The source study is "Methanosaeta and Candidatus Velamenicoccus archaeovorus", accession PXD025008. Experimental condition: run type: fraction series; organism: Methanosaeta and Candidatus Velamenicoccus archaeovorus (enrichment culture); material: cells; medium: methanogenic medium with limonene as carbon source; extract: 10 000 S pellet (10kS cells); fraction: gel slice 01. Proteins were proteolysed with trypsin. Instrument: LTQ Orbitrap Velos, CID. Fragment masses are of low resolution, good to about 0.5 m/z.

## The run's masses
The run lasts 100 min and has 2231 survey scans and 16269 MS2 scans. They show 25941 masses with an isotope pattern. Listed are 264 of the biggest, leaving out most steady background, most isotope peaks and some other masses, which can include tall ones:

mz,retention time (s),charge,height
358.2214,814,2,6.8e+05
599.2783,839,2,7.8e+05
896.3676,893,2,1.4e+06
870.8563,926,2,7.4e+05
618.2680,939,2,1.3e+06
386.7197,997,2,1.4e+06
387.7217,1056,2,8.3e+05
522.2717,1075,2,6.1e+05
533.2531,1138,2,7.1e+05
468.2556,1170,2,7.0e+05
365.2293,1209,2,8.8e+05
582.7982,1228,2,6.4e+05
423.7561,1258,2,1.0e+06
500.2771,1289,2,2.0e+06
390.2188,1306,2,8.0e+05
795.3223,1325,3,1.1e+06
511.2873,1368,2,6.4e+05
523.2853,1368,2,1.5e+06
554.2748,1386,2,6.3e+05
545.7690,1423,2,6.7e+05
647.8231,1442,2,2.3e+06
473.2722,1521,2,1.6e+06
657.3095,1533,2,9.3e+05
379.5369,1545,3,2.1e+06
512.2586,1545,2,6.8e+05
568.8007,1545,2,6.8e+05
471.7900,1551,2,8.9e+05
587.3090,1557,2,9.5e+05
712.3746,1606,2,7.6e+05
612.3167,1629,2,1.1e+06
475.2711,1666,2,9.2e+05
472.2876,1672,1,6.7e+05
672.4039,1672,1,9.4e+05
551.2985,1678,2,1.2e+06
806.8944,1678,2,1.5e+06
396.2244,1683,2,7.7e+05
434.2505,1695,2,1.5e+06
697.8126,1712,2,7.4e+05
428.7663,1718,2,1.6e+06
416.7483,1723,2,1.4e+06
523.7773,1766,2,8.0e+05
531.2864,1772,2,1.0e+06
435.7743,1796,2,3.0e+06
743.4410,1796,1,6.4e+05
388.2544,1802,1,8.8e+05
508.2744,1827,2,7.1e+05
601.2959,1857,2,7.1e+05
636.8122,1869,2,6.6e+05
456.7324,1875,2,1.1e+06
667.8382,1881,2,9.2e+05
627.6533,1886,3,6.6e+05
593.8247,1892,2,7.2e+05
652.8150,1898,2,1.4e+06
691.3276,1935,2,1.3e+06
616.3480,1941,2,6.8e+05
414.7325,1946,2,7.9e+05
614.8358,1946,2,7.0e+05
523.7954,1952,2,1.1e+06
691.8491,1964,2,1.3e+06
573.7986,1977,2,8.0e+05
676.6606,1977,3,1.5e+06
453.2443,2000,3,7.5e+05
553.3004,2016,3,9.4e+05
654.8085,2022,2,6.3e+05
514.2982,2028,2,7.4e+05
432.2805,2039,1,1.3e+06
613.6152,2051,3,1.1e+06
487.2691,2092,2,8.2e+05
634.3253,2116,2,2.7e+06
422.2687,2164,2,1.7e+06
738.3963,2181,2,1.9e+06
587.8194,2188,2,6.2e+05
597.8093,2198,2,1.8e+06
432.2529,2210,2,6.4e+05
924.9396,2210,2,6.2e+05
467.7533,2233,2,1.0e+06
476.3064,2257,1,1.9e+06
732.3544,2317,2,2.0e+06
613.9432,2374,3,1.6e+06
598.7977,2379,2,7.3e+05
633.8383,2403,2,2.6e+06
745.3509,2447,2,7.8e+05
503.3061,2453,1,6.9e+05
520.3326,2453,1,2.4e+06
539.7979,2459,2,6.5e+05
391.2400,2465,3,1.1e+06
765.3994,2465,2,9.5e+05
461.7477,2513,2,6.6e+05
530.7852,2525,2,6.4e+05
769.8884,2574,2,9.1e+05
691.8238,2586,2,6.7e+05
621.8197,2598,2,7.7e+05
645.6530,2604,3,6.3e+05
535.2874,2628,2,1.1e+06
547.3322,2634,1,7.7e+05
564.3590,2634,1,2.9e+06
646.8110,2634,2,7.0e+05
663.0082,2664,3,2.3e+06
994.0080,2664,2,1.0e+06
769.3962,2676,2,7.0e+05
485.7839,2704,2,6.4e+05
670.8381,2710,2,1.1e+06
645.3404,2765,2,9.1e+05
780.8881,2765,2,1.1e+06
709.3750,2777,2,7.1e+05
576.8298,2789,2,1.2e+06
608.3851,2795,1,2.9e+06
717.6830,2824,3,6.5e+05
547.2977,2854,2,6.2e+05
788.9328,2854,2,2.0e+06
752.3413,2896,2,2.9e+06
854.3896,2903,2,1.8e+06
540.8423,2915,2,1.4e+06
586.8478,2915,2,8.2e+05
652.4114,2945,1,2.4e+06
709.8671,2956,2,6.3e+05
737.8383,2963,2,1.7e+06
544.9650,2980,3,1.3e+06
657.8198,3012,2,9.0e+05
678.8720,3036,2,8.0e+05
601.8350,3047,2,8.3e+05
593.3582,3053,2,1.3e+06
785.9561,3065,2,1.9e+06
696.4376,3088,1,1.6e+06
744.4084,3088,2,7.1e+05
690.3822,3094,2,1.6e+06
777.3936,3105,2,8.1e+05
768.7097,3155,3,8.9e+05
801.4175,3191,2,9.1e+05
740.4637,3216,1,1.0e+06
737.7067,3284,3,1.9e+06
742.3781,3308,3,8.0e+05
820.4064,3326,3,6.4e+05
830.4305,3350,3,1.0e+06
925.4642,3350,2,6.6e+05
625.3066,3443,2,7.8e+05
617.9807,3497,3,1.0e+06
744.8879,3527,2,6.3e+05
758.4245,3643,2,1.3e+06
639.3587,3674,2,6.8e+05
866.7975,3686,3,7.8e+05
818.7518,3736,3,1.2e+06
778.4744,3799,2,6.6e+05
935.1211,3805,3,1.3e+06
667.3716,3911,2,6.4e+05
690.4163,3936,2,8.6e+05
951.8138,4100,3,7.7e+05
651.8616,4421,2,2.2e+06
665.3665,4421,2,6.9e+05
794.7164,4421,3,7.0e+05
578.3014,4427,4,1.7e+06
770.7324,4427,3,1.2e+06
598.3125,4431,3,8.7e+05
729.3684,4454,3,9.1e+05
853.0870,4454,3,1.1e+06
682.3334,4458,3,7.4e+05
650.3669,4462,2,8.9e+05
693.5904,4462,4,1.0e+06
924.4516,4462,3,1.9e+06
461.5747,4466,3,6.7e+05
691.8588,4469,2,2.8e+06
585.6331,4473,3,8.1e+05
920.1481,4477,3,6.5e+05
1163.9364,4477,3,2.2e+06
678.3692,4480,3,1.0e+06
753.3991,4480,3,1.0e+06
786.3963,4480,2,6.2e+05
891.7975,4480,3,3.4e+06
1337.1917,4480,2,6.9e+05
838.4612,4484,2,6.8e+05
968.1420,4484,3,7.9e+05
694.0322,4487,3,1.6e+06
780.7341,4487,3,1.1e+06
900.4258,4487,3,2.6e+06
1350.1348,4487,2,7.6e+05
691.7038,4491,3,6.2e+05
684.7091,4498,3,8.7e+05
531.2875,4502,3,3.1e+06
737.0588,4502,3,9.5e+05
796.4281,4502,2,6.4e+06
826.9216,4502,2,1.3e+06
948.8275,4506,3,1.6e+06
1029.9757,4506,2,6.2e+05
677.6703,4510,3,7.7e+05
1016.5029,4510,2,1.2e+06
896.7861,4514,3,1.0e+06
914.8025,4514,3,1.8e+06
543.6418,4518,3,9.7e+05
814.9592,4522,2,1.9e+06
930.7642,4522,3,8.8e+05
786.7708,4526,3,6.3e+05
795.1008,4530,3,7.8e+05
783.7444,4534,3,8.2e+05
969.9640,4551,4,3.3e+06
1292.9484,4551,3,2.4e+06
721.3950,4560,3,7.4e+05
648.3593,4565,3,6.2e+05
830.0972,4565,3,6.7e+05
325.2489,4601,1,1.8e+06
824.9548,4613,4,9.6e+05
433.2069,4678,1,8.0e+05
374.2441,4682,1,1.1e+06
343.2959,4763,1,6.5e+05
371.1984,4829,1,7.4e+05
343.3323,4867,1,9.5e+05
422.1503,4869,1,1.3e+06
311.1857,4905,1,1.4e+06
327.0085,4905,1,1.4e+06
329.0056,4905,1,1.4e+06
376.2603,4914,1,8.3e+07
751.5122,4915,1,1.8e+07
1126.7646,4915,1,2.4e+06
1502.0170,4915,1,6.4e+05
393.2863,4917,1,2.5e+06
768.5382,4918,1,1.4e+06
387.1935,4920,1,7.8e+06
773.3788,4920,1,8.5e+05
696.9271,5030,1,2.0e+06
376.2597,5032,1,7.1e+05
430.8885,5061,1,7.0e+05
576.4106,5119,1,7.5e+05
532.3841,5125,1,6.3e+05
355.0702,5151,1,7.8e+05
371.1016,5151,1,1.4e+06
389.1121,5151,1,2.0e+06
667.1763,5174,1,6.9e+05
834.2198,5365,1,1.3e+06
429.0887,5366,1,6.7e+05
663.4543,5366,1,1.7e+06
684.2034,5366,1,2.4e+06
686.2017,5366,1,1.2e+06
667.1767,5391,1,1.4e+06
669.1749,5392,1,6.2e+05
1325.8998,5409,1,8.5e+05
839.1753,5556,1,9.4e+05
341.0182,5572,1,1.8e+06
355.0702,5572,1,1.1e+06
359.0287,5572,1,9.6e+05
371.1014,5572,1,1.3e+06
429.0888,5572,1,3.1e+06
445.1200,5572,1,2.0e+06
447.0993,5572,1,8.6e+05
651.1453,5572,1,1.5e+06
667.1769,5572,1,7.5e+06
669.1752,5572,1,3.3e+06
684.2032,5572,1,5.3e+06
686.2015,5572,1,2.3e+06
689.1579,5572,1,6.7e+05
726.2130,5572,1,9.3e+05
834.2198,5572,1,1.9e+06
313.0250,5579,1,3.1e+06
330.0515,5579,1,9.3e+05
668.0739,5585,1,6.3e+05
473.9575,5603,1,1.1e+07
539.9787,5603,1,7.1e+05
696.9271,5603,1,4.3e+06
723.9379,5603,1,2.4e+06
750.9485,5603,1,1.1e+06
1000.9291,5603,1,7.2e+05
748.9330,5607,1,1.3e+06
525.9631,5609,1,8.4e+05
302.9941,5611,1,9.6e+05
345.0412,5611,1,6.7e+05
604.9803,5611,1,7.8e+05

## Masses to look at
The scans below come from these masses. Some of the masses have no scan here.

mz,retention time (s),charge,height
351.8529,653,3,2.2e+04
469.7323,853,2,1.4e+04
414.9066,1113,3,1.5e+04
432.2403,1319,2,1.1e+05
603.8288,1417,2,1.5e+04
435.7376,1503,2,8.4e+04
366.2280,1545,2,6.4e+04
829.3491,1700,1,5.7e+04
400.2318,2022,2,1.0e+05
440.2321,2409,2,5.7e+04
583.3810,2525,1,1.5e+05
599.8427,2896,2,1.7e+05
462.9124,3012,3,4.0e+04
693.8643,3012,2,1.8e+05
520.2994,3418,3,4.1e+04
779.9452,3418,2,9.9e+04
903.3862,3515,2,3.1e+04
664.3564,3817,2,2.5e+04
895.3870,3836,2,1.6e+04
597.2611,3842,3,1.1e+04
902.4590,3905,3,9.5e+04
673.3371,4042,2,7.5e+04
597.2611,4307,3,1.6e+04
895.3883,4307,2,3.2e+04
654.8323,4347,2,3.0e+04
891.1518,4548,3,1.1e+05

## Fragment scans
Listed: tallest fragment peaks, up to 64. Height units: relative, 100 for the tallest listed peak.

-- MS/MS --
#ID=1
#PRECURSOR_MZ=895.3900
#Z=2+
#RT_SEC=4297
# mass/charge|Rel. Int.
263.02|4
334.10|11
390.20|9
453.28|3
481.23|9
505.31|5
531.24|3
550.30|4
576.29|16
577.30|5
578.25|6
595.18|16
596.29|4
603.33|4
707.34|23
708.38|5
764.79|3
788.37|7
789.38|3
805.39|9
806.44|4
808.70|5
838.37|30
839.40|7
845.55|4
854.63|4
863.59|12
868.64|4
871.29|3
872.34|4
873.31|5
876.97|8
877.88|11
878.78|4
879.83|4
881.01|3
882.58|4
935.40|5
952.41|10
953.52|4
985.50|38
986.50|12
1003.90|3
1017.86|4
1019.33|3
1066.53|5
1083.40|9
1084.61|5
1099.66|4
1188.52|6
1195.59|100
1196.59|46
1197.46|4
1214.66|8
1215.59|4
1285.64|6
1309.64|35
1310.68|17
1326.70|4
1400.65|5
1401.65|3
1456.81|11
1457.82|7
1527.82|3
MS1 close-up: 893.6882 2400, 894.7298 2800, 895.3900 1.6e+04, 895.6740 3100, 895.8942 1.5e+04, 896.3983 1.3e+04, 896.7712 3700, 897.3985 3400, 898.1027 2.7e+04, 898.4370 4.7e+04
Top hit: M[Oxidation]DAFNPIFMMADSGAR
Reliability: 99%
Fragment assignments:
m/z 390.20: y4
m/z 505.31: y5
m/z 576.29: y6
m/z 707.34: y7
m/z 838.37: y8
m/z 985.50: y9
m/z 1195.59: y11
m/z 1309.64: y12
m/z 1456.81: y13
m/z 1527.82: y14
m/z 263.02: b2
m/z 334.10: b3
m/z 481.23: b4
m/z 595.18: b5
m/z 805.39: b7
m/z 952.41: b8
m/z 1083.40: b9
m/z 1214.66: b10
m/z 1285.64: b11
m/z 1400.65: b12
m/z 578.25: b5-NH3
m/z 788.37: b7-NH3
m/z 935.40: b8-NH3
m/z 1066.53: b9-NH3
m/z 453.28: a4
m/z 596.29: b5 isotope
m/z 708.38: y7 isotope
m/z 789.38: b7-NH3 isotope
m/z 806.44: b7 isotope
m/z 839.40: y8 isotope
m/z 953.52: b8 isotope
m/z 986.50: y9 isotope
m/z 1196.59: y11 isotope
m/z 1215.59: b10 isotope
m/z 1310.68: y12 isotope
m/z 1401.65: b12 isotope
m/z 1457.82: y13 isotope

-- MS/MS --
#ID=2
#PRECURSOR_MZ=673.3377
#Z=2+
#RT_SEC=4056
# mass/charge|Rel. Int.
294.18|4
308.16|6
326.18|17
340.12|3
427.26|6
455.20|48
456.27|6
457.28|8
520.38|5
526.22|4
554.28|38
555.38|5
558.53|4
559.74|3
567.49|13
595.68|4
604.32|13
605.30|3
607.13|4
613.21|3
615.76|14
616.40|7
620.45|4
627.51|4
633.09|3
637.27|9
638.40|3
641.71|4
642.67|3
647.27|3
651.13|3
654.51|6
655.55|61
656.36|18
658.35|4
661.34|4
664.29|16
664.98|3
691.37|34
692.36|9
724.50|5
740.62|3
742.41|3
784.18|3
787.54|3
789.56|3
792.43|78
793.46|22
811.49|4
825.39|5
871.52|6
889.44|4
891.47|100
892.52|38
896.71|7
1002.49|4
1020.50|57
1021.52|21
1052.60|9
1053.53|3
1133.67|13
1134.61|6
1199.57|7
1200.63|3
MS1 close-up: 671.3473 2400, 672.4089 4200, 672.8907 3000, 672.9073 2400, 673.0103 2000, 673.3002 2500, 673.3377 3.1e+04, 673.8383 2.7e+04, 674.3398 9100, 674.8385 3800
Top hit: DPLEVTSFYFK
Reliability: 99%
Fragment assignments:
m/z 294.18: y2
m/z 457.28: y3
m/z 604.32: y4
m/z 691.37: y5
m/z 792.43: y6
m/z 891.47: y7
m/z 1020.50: y8
m/z 1133.67: y9
m/z 567.49: y9++
m/z 615.76: y10++
m/z 326.18: b3
m/z 455.20: b4
m/z 554.28: b5
m/z 742.41: b7
m/z 889.44: b8
m/z 1052.60: b9
m/z 1199.57: b10
m/z 1002.49: y8-H2O
m/z 308.16: b3-H2O
m/z 637.27: b6-H2O
m/z 871.52: b8-H2O
m/z 427.26: a4
m/z 664.29: precursor-H2O++
m/z 456.27: b4 isotope
m/z 555.38: b5 isotope
m/z 605.30: y4 isotope
m/z 638.40: b6-H2O isotope
m/z 692.36: y5 isotope
m/z 793.46: y6 isotope
m/z 892.52: y7 isotope
m/z 1021.52: y8 isotope
m/z 1053.53: b9 isotope
m/z 1134.61: y9 isotope
m/z 1200.63: b10 isotope

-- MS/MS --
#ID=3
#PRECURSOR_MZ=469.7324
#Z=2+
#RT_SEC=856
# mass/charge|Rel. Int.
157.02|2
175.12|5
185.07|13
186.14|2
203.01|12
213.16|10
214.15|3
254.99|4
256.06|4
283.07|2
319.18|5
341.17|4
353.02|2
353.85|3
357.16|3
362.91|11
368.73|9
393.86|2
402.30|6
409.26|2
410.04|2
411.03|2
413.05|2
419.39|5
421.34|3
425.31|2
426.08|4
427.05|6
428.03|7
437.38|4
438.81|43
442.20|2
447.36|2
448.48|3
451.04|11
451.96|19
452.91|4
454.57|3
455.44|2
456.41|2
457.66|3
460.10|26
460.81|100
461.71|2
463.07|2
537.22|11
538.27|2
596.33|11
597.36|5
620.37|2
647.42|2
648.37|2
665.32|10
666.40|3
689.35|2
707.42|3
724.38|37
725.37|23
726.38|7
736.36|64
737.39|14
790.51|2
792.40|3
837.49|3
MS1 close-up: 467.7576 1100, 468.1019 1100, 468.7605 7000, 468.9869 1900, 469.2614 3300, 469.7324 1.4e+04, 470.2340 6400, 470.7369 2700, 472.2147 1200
Top hit: TTAQAFGDK
Reliability: 99%
Fragment assignments:
m/z 319.18: y3
m/z 537.22: y5
m/z 665.32: y6
m/z 736.36: y7
m/z 368.73: y7++
m/z 837.49: y8
m/z 203.01: b2
m/z 402.30: b4
m/z 620.37: b6
m/z 792.40: b8
m/z 185.07: b2-H2O
m/z 175.12: a2
m/z 460.81: precursor-H2O++
m/z 538.27: y5 isotope
m/z 666.40: y6 isotope
m/z 737.39: y7 isotope

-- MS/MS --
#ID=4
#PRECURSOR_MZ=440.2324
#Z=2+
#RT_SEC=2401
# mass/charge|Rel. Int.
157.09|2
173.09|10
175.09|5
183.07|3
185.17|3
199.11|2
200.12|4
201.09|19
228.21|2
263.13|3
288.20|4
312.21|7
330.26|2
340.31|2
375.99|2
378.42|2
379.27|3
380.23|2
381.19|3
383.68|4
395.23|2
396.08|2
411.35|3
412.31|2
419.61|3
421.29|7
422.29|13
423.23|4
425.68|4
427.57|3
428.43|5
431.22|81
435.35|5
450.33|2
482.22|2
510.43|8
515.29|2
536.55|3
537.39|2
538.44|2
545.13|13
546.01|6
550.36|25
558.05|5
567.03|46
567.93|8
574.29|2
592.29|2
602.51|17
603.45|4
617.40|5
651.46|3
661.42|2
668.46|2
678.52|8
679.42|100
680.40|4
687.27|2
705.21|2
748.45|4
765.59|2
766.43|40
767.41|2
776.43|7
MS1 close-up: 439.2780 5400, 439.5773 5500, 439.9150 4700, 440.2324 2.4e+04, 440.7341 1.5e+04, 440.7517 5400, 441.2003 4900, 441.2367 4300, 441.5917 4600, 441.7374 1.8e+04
Top hit: LSEDFLR
Reliability: 95%
Fragment assignments:
m/z 175.09: y1
m/z 288.20: y2
m/z 435.35: y3
m/z 550.36: y4
m/z 679.42: y5
m/z 766.43: y6
m/z 201.09: b2
m/z 330.26: b3
m/z 592.29: b5
m/z 661.42: y5-H2O
m/z 748.45: y6-H2O
m/z 183.07: b2-H2O
m/z 312.21: b3-H2O
m/z 574.29: b5-H2O
m/z 173.09: a2
m/z 431.22: precursor-H2O++
m/z 680.40: y5 isotope
m/z 767.41: y6 isotope

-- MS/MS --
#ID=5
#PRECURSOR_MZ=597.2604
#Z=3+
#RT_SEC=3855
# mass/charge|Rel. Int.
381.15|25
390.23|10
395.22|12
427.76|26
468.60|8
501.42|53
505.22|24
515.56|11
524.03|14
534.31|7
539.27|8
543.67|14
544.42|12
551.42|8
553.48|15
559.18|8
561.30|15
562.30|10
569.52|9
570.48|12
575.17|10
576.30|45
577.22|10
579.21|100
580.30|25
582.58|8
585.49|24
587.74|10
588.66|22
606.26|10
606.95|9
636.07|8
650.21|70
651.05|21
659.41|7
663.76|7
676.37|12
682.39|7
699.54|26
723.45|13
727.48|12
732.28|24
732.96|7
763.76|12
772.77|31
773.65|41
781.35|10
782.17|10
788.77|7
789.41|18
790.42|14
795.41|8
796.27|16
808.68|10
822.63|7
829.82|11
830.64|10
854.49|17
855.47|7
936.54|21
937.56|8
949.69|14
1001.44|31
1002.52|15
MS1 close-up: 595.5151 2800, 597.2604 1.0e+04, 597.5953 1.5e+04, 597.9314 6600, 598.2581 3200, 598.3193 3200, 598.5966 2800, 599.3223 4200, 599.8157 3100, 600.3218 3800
The same neutral mass as scan 1, at another charge, but 7 min earlier. A modification may sit on another residue here, which would move the fragments between the two sites. Recurring here: that scan's y4, y5 and y6.
Top hit: MDAFNPIFMM[Oxidation]ADSGAR
Reliability: 95%
Fragment assignments:
m/z 390.23: y4
m/z 505.22: y5
m/z 576.30: y6
m/z 723.45: y7
m/z 427.76: y8++
m/z 1001.44: y9
m/z 501.42: y9++
m/z 606.26: y11++
m/z 829.82: y15++
m/z 579.21: b5
m/z 676.37: b6
m/z 789.41: b7
m/z 936.54: b8
m/z 534.31: b9++
m/z 772.77: b14++ or y14++
m/z 577.22: y6 isotope
m/z 580.30: b5 isotope
m/z 937.56: b8 isotope
m/z 1002.52: y9 isotope

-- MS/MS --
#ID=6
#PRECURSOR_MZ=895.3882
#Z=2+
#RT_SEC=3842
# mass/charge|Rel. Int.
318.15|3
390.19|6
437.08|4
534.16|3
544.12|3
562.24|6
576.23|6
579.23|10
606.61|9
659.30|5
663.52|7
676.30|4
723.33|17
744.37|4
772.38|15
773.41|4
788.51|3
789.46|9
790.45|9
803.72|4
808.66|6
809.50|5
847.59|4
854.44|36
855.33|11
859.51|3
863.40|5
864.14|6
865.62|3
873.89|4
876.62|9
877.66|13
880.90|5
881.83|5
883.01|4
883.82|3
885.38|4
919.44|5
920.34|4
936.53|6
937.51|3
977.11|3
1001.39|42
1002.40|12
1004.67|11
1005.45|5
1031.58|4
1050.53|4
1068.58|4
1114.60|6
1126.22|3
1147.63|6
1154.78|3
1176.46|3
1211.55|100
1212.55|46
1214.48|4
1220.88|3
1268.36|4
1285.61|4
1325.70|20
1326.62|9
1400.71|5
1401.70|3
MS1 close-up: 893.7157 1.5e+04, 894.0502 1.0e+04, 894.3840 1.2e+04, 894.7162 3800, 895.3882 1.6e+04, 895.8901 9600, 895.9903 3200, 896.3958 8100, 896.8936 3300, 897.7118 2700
Same neutral mass as scan 5, in a different charge state and at about the same time. Recurring here: that scan's b6, b7, b8, y4, y6, y7, y9 and y11++.
Top hit: MDAFNPIFMM[Oxidation]ADSGAR
Reliability: 99%
Fragment assignments:
m/z 390.19: y4
m/z 576.23: y6
m/z 723.33: y7
m/z 854.44: y8
m/z 1001.39: y9
m/z 1114.60: y10
m/z 1211.55: y11
m/z 606.61: y11++
m/z 1325.70: y12
m/z 663.52: y12++
m/z 318.15: b3
m/z 579.23: b5
m/z 676.30: b6
m/z 789.46: b7
m/z 936.53: b8
m/z 1214.48: b10
m/z 1285.61: b11
m/z 1400.71: b12
m/z 562.24: b5-NH3
m/z 659.30: b6-NH3
m/z 919.44: b8-NH3
m/z 1050.53: b9-NH3
m/z 437.08: a4
m/z 772.38: b7-NH3 or y14++
m/z 855.33: y8 isotope
m/z 937.51: b8 isotope
m/z 1002.40: y9 isotope
m/z 1212.55: y11 isotope
m/z 1326.62: y12 isotope
m/z 1401.70: b12 isotope

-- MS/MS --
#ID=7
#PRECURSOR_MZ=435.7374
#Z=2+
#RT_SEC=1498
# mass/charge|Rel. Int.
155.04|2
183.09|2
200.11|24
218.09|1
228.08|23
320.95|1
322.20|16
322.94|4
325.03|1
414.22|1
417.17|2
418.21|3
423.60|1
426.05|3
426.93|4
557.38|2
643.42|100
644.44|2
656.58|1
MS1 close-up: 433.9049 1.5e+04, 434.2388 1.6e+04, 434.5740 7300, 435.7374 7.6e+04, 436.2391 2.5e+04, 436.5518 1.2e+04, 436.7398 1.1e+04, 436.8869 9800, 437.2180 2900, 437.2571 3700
Top hit: NIPEEIR
Reliability: 95%
Fragment assignments:
m/z 417.17: y3
m/z 643.42: y5
m/z 322.20: y5++
m/z 228.08: b2
m/z 200.11: a2
m/z 426.05: a4
m/z 426.93: precursor-H2O++
m/z 644.44: y5 isotope

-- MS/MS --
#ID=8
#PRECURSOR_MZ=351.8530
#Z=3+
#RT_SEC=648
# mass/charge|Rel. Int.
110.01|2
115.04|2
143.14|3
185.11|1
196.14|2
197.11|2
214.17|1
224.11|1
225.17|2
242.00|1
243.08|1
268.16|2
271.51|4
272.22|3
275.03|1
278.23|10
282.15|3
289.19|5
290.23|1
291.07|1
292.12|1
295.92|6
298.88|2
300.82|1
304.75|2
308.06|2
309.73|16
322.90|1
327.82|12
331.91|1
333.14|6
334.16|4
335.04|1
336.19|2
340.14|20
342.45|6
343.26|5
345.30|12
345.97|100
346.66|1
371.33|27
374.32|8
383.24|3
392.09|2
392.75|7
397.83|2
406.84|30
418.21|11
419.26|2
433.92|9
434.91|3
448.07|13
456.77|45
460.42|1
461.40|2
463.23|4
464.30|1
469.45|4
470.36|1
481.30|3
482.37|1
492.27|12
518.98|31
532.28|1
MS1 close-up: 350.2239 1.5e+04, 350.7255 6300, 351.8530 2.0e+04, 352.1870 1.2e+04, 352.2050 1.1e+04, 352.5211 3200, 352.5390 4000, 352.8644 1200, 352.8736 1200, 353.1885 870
Top hit: QIASVHEGGR
Reliability: 98%
Fragment assignments:
m/z 289.19: y3
m/z 418.21: y4
m/z 278.23: y5++
m/z 327.82: y6++
m/z 371.33: y7++
m/z 406.84: y8++
m/z 463.23: y9++
m/z 225.17: b2-NH3
m/z 345.97: precursor-H2O+++
m/z 419.26: y4 isotope

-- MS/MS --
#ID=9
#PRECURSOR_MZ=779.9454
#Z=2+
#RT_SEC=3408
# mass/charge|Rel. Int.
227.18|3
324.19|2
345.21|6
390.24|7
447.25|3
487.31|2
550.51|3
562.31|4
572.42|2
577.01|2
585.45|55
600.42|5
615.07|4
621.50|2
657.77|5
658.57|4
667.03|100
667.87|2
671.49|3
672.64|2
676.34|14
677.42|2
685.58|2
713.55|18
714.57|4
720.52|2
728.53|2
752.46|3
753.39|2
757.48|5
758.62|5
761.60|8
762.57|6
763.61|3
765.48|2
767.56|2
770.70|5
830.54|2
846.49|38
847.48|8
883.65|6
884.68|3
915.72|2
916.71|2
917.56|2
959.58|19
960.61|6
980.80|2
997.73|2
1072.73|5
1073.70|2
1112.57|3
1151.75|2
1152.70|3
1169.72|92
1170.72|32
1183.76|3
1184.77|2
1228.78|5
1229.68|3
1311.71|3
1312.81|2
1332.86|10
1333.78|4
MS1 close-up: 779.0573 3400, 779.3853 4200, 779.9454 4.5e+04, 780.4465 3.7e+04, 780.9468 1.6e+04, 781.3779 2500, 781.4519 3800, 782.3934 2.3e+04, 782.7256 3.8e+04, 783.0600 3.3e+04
Top hit: LLYPIIAVNDAQTK
Reliability: 99%
Fragment assignments:
m/z 447.25: y4
m/z 562.31: y5
m/z 676.34: y6
m/z 846.49: y8
m/z 959.58: y9
m/z 1072.73: y10
m/z 1169.72: y11
m/z 585.45: y11++
m/z 1332.86: y12
m/z 667.03: y12++
m/z 227.18: b2
m/z 390.24: b3
m/z 487.31: b4
m/z 600.42: b5
m/z 713.55: b6
m/z 883.65: b8
m/z 997.73: b9
m/z 1112.57: b10
m/z 1183.76: b11
m/z 1311.71: b12
m/z 757.48: y7-H2O
m/z 1151.75: y11-H2O
m/z 1152.70: y11-NH3
m/z 767.56: b7-NH3
m/z 572.42: a5
m/z 677.42: y6 isotope
m/z 714.57: b6 isotope
m/z 847.48: y8 isotope
m/z 884.68: b8 isotope
m/z 960.61: y9 isotope
m/z 1073.70: y10 isotope
m/z 1170.72: y11 isotope
m/z 1184.77: b11 isotope
m/z 1312.81: b12 isotope
m/z 1333.78: y12 isotope

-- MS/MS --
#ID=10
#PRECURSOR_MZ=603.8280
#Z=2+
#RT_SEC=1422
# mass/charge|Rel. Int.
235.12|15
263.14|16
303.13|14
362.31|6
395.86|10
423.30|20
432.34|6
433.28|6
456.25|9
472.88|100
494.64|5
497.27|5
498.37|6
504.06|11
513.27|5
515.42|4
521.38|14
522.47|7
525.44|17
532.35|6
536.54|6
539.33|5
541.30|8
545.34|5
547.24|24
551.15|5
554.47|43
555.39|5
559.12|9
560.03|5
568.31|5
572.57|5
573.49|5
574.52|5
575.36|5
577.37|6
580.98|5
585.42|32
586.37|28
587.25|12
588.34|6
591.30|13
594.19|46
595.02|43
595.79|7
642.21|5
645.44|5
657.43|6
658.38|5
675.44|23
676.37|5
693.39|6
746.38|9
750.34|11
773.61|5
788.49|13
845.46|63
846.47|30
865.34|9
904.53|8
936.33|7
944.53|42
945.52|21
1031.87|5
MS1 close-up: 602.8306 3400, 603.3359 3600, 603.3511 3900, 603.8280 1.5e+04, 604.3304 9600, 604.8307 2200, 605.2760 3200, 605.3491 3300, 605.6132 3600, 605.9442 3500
Top hit: VYVGLQDEKR
Reliability: 99%
Fragment assignments:
m/z 303.13: y2
m/z 432.34: y3
m/z 547.24: y4
m/z 675.44: y5
m/z 788.49: y6
m/z 845.46: y7
m/z 423.30: y7++
m/z 944.53: y8
m/z 472.88: y8++
m/z 554.47: y9++
m/z 263.14: b2
m/z 362.31: b3
m/z 532.35: b5
m/z 904.53: b8
m/z 657.43: y5-H2O
m/z 235.12: a2
m/z 676.37: y5 isotope
m/z 846.47: y7 isotope
m/z 945.52: y8 isotope

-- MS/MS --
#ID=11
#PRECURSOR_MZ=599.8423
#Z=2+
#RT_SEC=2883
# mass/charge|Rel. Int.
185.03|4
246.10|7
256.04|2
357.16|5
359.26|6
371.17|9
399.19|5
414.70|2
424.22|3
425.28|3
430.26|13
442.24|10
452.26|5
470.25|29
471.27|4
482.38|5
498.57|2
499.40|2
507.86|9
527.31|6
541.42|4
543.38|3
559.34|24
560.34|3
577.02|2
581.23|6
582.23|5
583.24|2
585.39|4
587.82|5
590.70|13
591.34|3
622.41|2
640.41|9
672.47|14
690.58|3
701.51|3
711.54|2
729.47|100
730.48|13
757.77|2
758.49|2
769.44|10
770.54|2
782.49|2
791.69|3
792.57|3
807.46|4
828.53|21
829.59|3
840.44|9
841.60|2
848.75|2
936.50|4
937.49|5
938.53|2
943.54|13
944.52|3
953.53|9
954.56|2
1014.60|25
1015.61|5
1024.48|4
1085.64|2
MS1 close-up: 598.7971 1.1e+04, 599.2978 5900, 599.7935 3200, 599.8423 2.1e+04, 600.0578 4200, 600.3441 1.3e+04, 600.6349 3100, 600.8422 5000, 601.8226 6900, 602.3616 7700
Top hit: LAADVGLEAIAR
Reliability: 99%
Fragment assignments:
m/z 246.10: y2
m/z 359.26: y3
m/z 430.26: y4
m/z 559.34: y5
m/z 672.47: y6
m/z 729.47: y7
m/z 828.53: y8
m/z 943.54: y9
m/z 1014.60: y10
m/z 507.86: y10++
m/z 1085.64: y11
m/z 543.38: y11++
m/z 185.03: b2
m/z 256.04: b3
m/z 371.17: b4
m/z 470.25: b5
m/z 527.31: b6
m/z 640.41: b7
m/z 769.44: b8
m/z 840.44: b9
m/z 953.53: b10
m/z 1024.48: b11
m/z 541.42: y5-H2O
m/z 452.26: b5-H2O
m/z 622.41: b7-H2O
m/z 442.24: a5
m/z 590.70: precursor-H2O++
m/z 471.27: b5 isotope
m/z 560.34: y5 isotope
m/z 730.48: y7 isotope
m/z 770.54: b8 isotope
m/z 829.59: y8 isotope
m/z 841.60: b9 isotope
m/z 944.52: y9 isotope
m/z 954.56: b10 isotope
m/z 1015.61: y10 isotope

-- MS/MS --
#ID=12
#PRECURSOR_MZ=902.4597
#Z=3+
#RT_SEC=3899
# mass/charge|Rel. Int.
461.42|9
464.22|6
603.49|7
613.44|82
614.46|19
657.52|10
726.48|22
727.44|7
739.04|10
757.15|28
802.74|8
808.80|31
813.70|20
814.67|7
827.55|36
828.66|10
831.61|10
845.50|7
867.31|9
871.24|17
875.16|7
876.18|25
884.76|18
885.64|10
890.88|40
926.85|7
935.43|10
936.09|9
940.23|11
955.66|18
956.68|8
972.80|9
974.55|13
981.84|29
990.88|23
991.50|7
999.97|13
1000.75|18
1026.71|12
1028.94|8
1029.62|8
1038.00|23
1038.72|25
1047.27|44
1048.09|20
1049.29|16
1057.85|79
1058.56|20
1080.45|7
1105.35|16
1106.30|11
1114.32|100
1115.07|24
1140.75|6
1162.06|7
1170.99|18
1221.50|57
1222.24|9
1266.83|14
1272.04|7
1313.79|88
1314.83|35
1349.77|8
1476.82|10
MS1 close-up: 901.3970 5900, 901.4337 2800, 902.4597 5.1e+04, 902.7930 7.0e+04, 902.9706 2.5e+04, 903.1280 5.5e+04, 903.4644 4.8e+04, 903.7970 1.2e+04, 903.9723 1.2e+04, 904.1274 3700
Top hit: YTTIIDEEDIRESNAQTIPDILR
Reliability: 99%
Fragment assignments:
m/z 613.44: y5
m/z 726.48: y6
m/z 827.55: y7
m/z 955.66: y8
m/z 1026.71: y9
m/z 1140.75: y10
m/z 757.15: y13++
m/z 813.70: y14++
m/z 871.24: y15++
m/z 935.43: y16++
m/z 999.97: y17++
m/z 1057.85: y18++
m/z 1114.32: y19++
m/z 1170.99: y20++
m/z 1221.50: y21++
m/z 1272.04: y22++
m/z 1080.45: b9
m/z 1349.77: b11
m/z 876.18: b15++
m/z 940.23: b16++
m/z 1047.27: b18++
m/z 461.42: b4-H2O
m/z 831.61: b14-H2O++
m/z 727.44: y6 isotope
m/z 828.66: y7 isotope
m/z 956.68: y8 isotope

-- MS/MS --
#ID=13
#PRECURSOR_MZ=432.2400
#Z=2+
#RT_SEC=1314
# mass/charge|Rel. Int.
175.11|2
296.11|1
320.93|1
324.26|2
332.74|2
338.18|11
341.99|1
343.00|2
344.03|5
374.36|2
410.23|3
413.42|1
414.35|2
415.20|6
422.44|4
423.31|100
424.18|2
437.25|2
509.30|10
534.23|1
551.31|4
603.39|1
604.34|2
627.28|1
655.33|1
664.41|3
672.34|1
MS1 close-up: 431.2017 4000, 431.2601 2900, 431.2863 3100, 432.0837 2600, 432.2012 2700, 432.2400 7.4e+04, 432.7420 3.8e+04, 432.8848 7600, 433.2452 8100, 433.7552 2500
Top hit: QALNVYR
Reliability: 95%
Fragment assignments:
m/z 175.11: y1
m/z 338.18: y2
m/z 437.25: y3
m/z 551.31: y4
m/z 664.41: y5
m/z 332.74: y5++
m/z 410.23: b4-NH3
m/z 509.30: b5-NH3
m/z 423.31: precursor-H2O++

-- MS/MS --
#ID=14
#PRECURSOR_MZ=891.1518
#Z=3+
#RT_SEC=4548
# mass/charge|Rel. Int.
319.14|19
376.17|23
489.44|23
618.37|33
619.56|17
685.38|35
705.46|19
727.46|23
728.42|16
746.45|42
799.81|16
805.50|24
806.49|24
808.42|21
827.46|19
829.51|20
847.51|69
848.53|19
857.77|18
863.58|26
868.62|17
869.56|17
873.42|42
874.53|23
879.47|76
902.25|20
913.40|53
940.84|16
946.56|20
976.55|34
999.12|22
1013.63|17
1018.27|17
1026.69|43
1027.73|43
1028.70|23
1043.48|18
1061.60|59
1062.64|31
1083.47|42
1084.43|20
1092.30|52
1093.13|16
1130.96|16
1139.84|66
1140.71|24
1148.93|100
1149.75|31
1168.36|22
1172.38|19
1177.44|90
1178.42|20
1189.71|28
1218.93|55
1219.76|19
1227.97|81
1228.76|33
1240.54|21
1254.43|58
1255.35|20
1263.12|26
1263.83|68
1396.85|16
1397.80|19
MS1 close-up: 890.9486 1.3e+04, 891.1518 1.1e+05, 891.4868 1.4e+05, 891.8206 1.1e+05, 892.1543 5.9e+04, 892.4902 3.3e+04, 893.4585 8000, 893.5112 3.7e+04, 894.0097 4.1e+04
Top hit: KIQDEISVITLELQDVTQELGTAK
Reliability: 99%
Fragment assignments:
m/z 319.14: y3
m/z 376.17: y4
m/z 489.44: y5
m/z 618.37: y6
m/z 746.45: y7
m/z 847.51: y8
m/z 946.56: y9
m/z 1061.60: y10
m/z 1189.71: y11
m/z 727.46: b6
m/z 1026.69: b9
m/z 685.38: b12++
m/z 863.58: b15++
m/z 1027.73: b18++
m/z 1092.30: b19++
m/z 1148.93: b20++
m/z 1177.44: b21++
m/z 1227.97: b22++
m/z 829.51: y8-H2O
m/z 1139.84: b20-H2O++
m/z 1168.36: b21-H2O++
m/z 1218.93: b22-H2O++
m/z 1254.43: b23-H2O++
m/z 913.40: b16++ or b8
m/z 1263.12: b23++ or y23-H2O++
m/z 619.56: y6 isotope
m/z 848.53: y8 isotope
m/z 1062.64: y10 isotope

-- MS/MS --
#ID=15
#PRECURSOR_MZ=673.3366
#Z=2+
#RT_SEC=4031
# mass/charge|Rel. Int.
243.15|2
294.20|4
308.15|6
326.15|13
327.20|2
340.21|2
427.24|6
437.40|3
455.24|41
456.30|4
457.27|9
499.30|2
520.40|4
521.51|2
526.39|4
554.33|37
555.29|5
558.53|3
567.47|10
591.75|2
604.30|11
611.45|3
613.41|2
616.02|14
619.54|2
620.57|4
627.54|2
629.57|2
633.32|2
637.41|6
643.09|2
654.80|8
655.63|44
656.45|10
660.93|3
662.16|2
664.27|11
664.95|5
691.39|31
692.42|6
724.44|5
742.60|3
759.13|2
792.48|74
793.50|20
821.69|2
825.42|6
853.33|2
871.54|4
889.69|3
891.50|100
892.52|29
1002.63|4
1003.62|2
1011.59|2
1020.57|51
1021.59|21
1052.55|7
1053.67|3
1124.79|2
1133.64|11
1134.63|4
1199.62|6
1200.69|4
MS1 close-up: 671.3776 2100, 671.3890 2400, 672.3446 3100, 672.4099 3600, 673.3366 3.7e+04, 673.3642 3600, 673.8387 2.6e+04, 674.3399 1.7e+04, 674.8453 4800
Same precursor as scan 2 and at about the same time. The peaks in common include scan 2's y4, y5, y6, y7, y8, y9, y9++ and y10++.
Top hit: DPLEVTSFYFK
Reliability: 99%
Fragment assignments:
m/z 294.20: y2
m/z 457.27: y3
m/z 604.30: y4
m/z 691.39: y5
m/z 792.48: y6
m/z 891.50: y7
m/z 1020.57: y8
m/z 1133.64: y9
m/z 567.47: y9++
m/z 616.02: y10++
m/z 326.15: b3
m/z 455.24: b4
m/z 554.33: b5
m/z 1052.55: b9
m/z 1199.62: b10
m/z 1002.63: y8-H2O
m/z 308.15: b3-H2O
m/z 637.41: b6-H2O
m/z 724.44: b7-H2O
m/z 871.54: b8-H2O
m/z 427.24: a4
m/z 526.39: a5
m/z 664.27: precursor-H2O++
m/z 456.30: b4 isotope
m/z 555.29: b5 isotope
m/z 692.42: y5 isotope
m/z 793.50: y6 isotope
m/z 892.52: y7 isotope
m/z 1003.62: y8-H2O isotope
m/z 1021.59: y8 isotope
m/z 1053.67: b9 isotope
m/z 1134.63: y9 isotope
m/z 1200.69: b10 isotope

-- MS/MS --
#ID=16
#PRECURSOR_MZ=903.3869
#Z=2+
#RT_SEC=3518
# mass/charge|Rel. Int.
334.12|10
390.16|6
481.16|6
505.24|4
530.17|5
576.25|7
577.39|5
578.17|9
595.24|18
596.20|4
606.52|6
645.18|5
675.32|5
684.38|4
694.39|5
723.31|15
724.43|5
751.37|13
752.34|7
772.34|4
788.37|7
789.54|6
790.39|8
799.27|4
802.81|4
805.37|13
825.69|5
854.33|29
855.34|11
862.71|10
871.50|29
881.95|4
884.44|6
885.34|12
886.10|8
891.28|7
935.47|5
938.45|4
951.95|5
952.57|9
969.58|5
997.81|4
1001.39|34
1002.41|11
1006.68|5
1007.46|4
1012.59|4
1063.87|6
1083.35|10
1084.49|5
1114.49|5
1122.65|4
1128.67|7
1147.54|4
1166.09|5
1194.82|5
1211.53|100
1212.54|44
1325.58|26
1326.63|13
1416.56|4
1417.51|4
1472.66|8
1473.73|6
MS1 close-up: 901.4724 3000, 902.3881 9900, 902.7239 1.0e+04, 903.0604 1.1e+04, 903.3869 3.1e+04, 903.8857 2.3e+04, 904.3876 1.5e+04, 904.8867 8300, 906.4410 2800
Compared with scan 1, this peptide measures about 15.99 Da heavier. Shared peaks include that scan's b4, b5, b7, b8, b9, y4, y5 and y6. Moved by the same mass: scan 1's b12 to 1416.56, y7 to 723.31, y8 to 854.33, y9 to 1001.39, y11 to 1211.53.
Top hit: M[Oxidation]DAFNPIFMM[Oxidation]ADSGAR
Reliability: 98%
Fragment assignments:
m/z 390.16: y4
m/z 505.24: y5
m/z 576.25: y6
m/z 723.31: y7
m/z 854.33: y8
m/z 1001.39: y9
m/z 1114.49: y10
m/z 1211.53: y11
m/z 1325.58: y12
m/z 1472.66: y13
m/z 772.34: y14++
m/z 334.12: b3
m/z 481.16: b4
m/z 595.24: b5
m/z 805.37: b7
m/z 952.57: b8
m/z 1083.35: b9
m/z 1416.56: b12
m/z 578.17: b5-NH3
m/z 675.32: b6-NH3
m/z 788.37: b7-NH3
m/z 935.47: b8-NH3
m/z 596.20: b5 isotope
m/z 724.43: y7 isotope
m/z 855.34: y8 isotope
m/z 1002.41: y9 isotope
m/z 1084.49: b9 isotope
m/z 1212.54: y11 isotope
m/z 1326.63: y12 isotope
m/z 1417.51: b12 isotope
m/z 1473.73: y13 isotope

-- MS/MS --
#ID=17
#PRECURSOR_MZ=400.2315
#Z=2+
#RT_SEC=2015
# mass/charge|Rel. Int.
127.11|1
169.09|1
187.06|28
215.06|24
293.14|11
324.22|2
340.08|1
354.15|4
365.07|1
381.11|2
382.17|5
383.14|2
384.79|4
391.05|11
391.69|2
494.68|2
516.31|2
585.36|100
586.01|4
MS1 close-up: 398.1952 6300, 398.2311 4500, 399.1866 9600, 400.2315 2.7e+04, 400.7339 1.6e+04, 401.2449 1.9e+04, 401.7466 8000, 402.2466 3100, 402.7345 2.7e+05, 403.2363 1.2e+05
Top hit: unknown

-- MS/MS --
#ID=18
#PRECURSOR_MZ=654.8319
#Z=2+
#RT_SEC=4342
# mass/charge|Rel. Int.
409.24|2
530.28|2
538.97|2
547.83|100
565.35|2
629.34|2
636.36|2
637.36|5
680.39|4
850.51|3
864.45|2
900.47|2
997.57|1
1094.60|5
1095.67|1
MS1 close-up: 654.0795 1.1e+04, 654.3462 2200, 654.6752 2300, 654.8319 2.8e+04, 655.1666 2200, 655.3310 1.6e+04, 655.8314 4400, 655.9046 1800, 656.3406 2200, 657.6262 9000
Top hit: DVPFGLDGVFSR
Reliability: 99%
Fragment assignments:
m/z 409.24: y3
m/z 565.35: y5
m/z 680.39: y6
m/z 850.51: y8
m/z 1094.60: y10
m/z 547.83: y10++
m/z 629.34: b6
m/z 900.47: b9
m/z 1095.67: y10 isotope

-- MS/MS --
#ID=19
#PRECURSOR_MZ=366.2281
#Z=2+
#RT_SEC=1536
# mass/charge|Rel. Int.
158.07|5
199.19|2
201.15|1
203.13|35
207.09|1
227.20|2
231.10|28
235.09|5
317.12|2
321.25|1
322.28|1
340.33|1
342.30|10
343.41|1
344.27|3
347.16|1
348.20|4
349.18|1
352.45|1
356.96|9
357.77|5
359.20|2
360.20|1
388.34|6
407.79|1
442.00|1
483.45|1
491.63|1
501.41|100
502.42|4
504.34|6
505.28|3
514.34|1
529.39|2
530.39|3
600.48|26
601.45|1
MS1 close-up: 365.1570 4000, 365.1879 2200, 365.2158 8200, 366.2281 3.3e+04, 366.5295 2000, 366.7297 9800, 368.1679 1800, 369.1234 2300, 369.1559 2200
Top hit: MVLAVAK
Reliability: 99%
Fragment assignments:
m/z 388.34: y4
m/z 501.41: y5
m/z 600.48: y6
m/z 231.10: b2
m/z 344.27: b3
m/z 203.13: a2
m/z 356.96: precursor-H2O++
m/z 502.42: y5 isotope
m/z 601.45: y6 isotope

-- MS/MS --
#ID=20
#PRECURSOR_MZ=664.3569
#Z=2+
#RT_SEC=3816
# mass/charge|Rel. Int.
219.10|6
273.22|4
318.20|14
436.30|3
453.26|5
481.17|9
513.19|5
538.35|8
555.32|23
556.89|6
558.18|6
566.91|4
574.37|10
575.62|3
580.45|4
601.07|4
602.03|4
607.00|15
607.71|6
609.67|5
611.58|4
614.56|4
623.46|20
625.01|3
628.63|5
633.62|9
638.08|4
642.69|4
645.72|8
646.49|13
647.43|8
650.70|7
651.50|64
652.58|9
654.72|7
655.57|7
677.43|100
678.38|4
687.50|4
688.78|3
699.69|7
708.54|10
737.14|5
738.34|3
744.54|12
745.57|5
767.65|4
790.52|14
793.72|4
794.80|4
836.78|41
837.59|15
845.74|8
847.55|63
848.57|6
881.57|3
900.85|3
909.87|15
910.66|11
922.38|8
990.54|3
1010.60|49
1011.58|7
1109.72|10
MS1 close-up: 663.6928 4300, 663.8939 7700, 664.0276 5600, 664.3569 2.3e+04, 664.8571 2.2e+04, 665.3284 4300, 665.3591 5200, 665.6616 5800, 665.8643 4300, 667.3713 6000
Top hit: AFVYGLPELYR
Reliability: 99%
Fragment assignments:
m/z 580.45: y4
m/z 677.43: y5
m/z 790.52: y6
m/z 847.55: y7
m/z 1010.60: y8
m/z 1109.72: y9
m/z 555.32: y9++
m/z 219.10: b2
m/z 318.20: b3
m/z 481.17: b4
m/z 538.35: b5
m/z 651.50: b6
m/z 990.54: b9
m/z 453.26: a4
m/z 623.46: a6
m/z 655.57: precursor-H2O++
m/z 652.58: b6 isotope
m/z 678.38: y5 isotope
m/z 848.57: y7 isotope
m/z 1011.58: y8 isotope

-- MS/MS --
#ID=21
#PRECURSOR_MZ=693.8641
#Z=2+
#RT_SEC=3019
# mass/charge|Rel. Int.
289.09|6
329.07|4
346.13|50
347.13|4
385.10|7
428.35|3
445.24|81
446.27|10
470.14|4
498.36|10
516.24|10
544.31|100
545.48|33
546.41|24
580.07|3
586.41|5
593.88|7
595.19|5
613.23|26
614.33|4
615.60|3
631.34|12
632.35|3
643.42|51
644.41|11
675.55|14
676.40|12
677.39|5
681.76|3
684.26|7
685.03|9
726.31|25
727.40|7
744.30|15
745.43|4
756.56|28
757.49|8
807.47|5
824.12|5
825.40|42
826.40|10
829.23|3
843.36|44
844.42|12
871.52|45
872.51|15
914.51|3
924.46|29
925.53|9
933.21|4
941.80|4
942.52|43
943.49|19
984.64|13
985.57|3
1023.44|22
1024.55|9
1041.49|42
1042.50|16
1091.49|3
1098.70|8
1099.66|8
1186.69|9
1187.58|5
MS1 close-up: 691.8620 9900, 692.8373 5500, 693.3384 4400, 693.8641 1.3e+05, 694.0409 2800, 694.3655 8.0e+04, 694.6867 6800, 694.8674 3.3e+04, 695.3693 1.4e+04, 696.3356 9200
Top hit: EASDLDLVVVGNR
Reliability: 99%
Fragment assignments:
m/z 289.09: y2
m/z 346.13: y3
m/z 445.24: y4
m/z 544.31: y5
m/z 643.42: y6
m/z 756.56: y7
m/z 871.52: y8
m/z 984.64: y9
m/z 1186.69: y11
m/z 593.88: y11++
m/z 516.24: b5
m/z 631.34: b6
m/z 744.30: b7
m/z 843.36: b8
m/z 942.52: b9
m/z 1041.49: b10
m/z 1098.70: b11
m/z 329.07: y3-NH3
m/z 385.10: b4-H2O
m/z 498.36: b5-H2O
m/z 613.23: b6-H2O
m/z 726.31: b7-H2O
m/z 825.40: b8-H2O
m/z 924.46: b9-H2O
m/z 914.51: a9
m/z 685.03: precursor-H2O++
m/z 446.27: y4 isotope
m/z 545.48: y5 isotope
m/z 614.33: b6-H2O isotope
m/z 632.35: b6 isotope
m/z 644.41: y6 isotope
m/z 727.40: b7-H2O isotope
m/z 745.43: b7 isotope
m/z 757.49: y7 isotope
m/z 826.40: b8-H2O isotope
m/z 844.42: b8 isotope
m/z 872.51: y8 isotope
m/z 925.53: b9-H2O isotope
m/z 943.49: b9 isotope
m/z 985.57: y9 isotope
m/z 1042.50: b10 isotope
m/z 1187.58: y11 isotope

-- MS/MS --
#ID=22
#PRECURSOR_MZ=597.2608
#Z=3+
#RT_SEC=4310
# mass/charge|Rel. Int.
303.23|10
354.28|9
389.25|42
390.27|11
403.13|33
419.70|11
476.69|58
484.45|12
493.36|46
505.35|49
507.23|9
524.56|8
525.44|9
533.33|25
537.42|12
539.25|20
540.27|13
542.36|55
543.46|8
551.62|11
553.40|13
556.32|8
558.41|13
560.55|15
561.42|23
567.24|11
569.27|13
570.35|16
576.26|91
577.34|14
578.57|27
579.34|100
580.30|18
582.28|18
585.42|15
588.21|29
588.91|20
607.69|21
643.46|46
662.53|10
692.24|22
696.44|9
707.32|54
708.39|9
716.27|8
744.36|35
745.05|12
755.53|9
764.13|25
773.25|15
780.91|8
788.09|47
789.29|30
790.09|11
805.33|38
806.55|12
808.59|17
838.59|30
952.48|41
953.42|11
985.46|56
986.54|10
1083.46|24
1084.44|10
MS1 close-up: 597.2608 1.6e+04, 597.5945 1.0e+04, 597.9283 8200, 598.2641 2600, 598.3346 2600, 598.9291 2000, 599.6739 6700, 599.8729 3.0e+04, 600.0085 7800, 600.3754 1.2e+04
Same neutral mass as scan 1, at another charge and at about the same time. Shared peaks include that scan's b7, b8, b9, y5, y6, y7 and y9.
Top hit: M[Oxidation]DAFNPIFMMADSGAR
Reliability: 99%
Fragment assignments:
m/z 303.23: y3
m/z 505.35: y5
m/z 576.26: y6
m/z 707.32: y7
m/z 354.28: y7++
m/z 419.70: y8++
m/z 985.46: y9
m/z 493.36: y9++
m/z 692.24: b6
m/z 805.33: b7
m/z 952.48: b8
m/z 476.69: b8++
m/z 1083.46: b9
m/z 542.36: b9++
m/z 607.69: b10++
m/z 643.46: b11++
m/z 744.36: b13++
m/z 808.59: b15++
m/z 533.33: b9-H2O++
m/z 567.24: a5
m/z 577.34: y6 isotope
m/z 708.39: y7 isotope
m/z 953.42: b8 isotope
m/z 986.54: y9 isotope
m/z 1084.44: b9 isotope

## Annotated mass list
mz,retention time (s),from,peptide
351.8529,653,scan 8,QIASVHEGGR
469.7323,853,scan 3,TTAQAFGDK
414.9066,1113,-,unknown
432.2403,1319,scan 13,QALNVYR
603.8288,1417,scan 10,VYVGLQDEKR
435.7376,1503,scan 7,NIPEEIR
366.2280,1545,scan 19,MVLAVAK
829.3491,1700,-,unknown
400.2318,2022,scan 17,unknown
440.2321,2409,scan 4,LSEDFLR
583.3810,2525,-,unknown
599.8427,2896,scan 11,LAADVGLEAIAR
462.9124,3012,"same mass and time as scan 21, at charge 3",EASDLDLVVVGNR
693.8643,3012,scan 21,EASDLDLVVVGNR
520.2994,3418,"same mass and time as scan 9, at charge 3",LLYPIIAVNDAQTK
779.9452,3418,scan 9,LLYPIIAVNDAQTK
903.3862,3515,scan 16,M[Oxidation]DAFNPIFMM[Oxidation]ADSGAR
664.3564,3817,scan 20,AFVYGLPELYR
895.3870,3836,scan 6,MDAFNPIFMM[Oxidation]ADSGAR
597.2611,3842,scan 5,MDAFNPIFMM[Oxidation]ADSGAR
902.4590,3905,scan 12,YTTIIDEEDIRESNAQTIPDILR
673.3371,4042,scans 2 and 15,DPLEVTSFYFK
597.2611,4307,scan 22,M[Oxidation]DAFNPIFMMADSGAR
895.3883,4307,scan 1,M[Oxidation]DAFNPIFMMADSGAR
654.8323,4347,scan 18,DVPFGLDGVFSR
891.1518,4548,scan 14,KIQDEISVITLELQDVTQELGTAK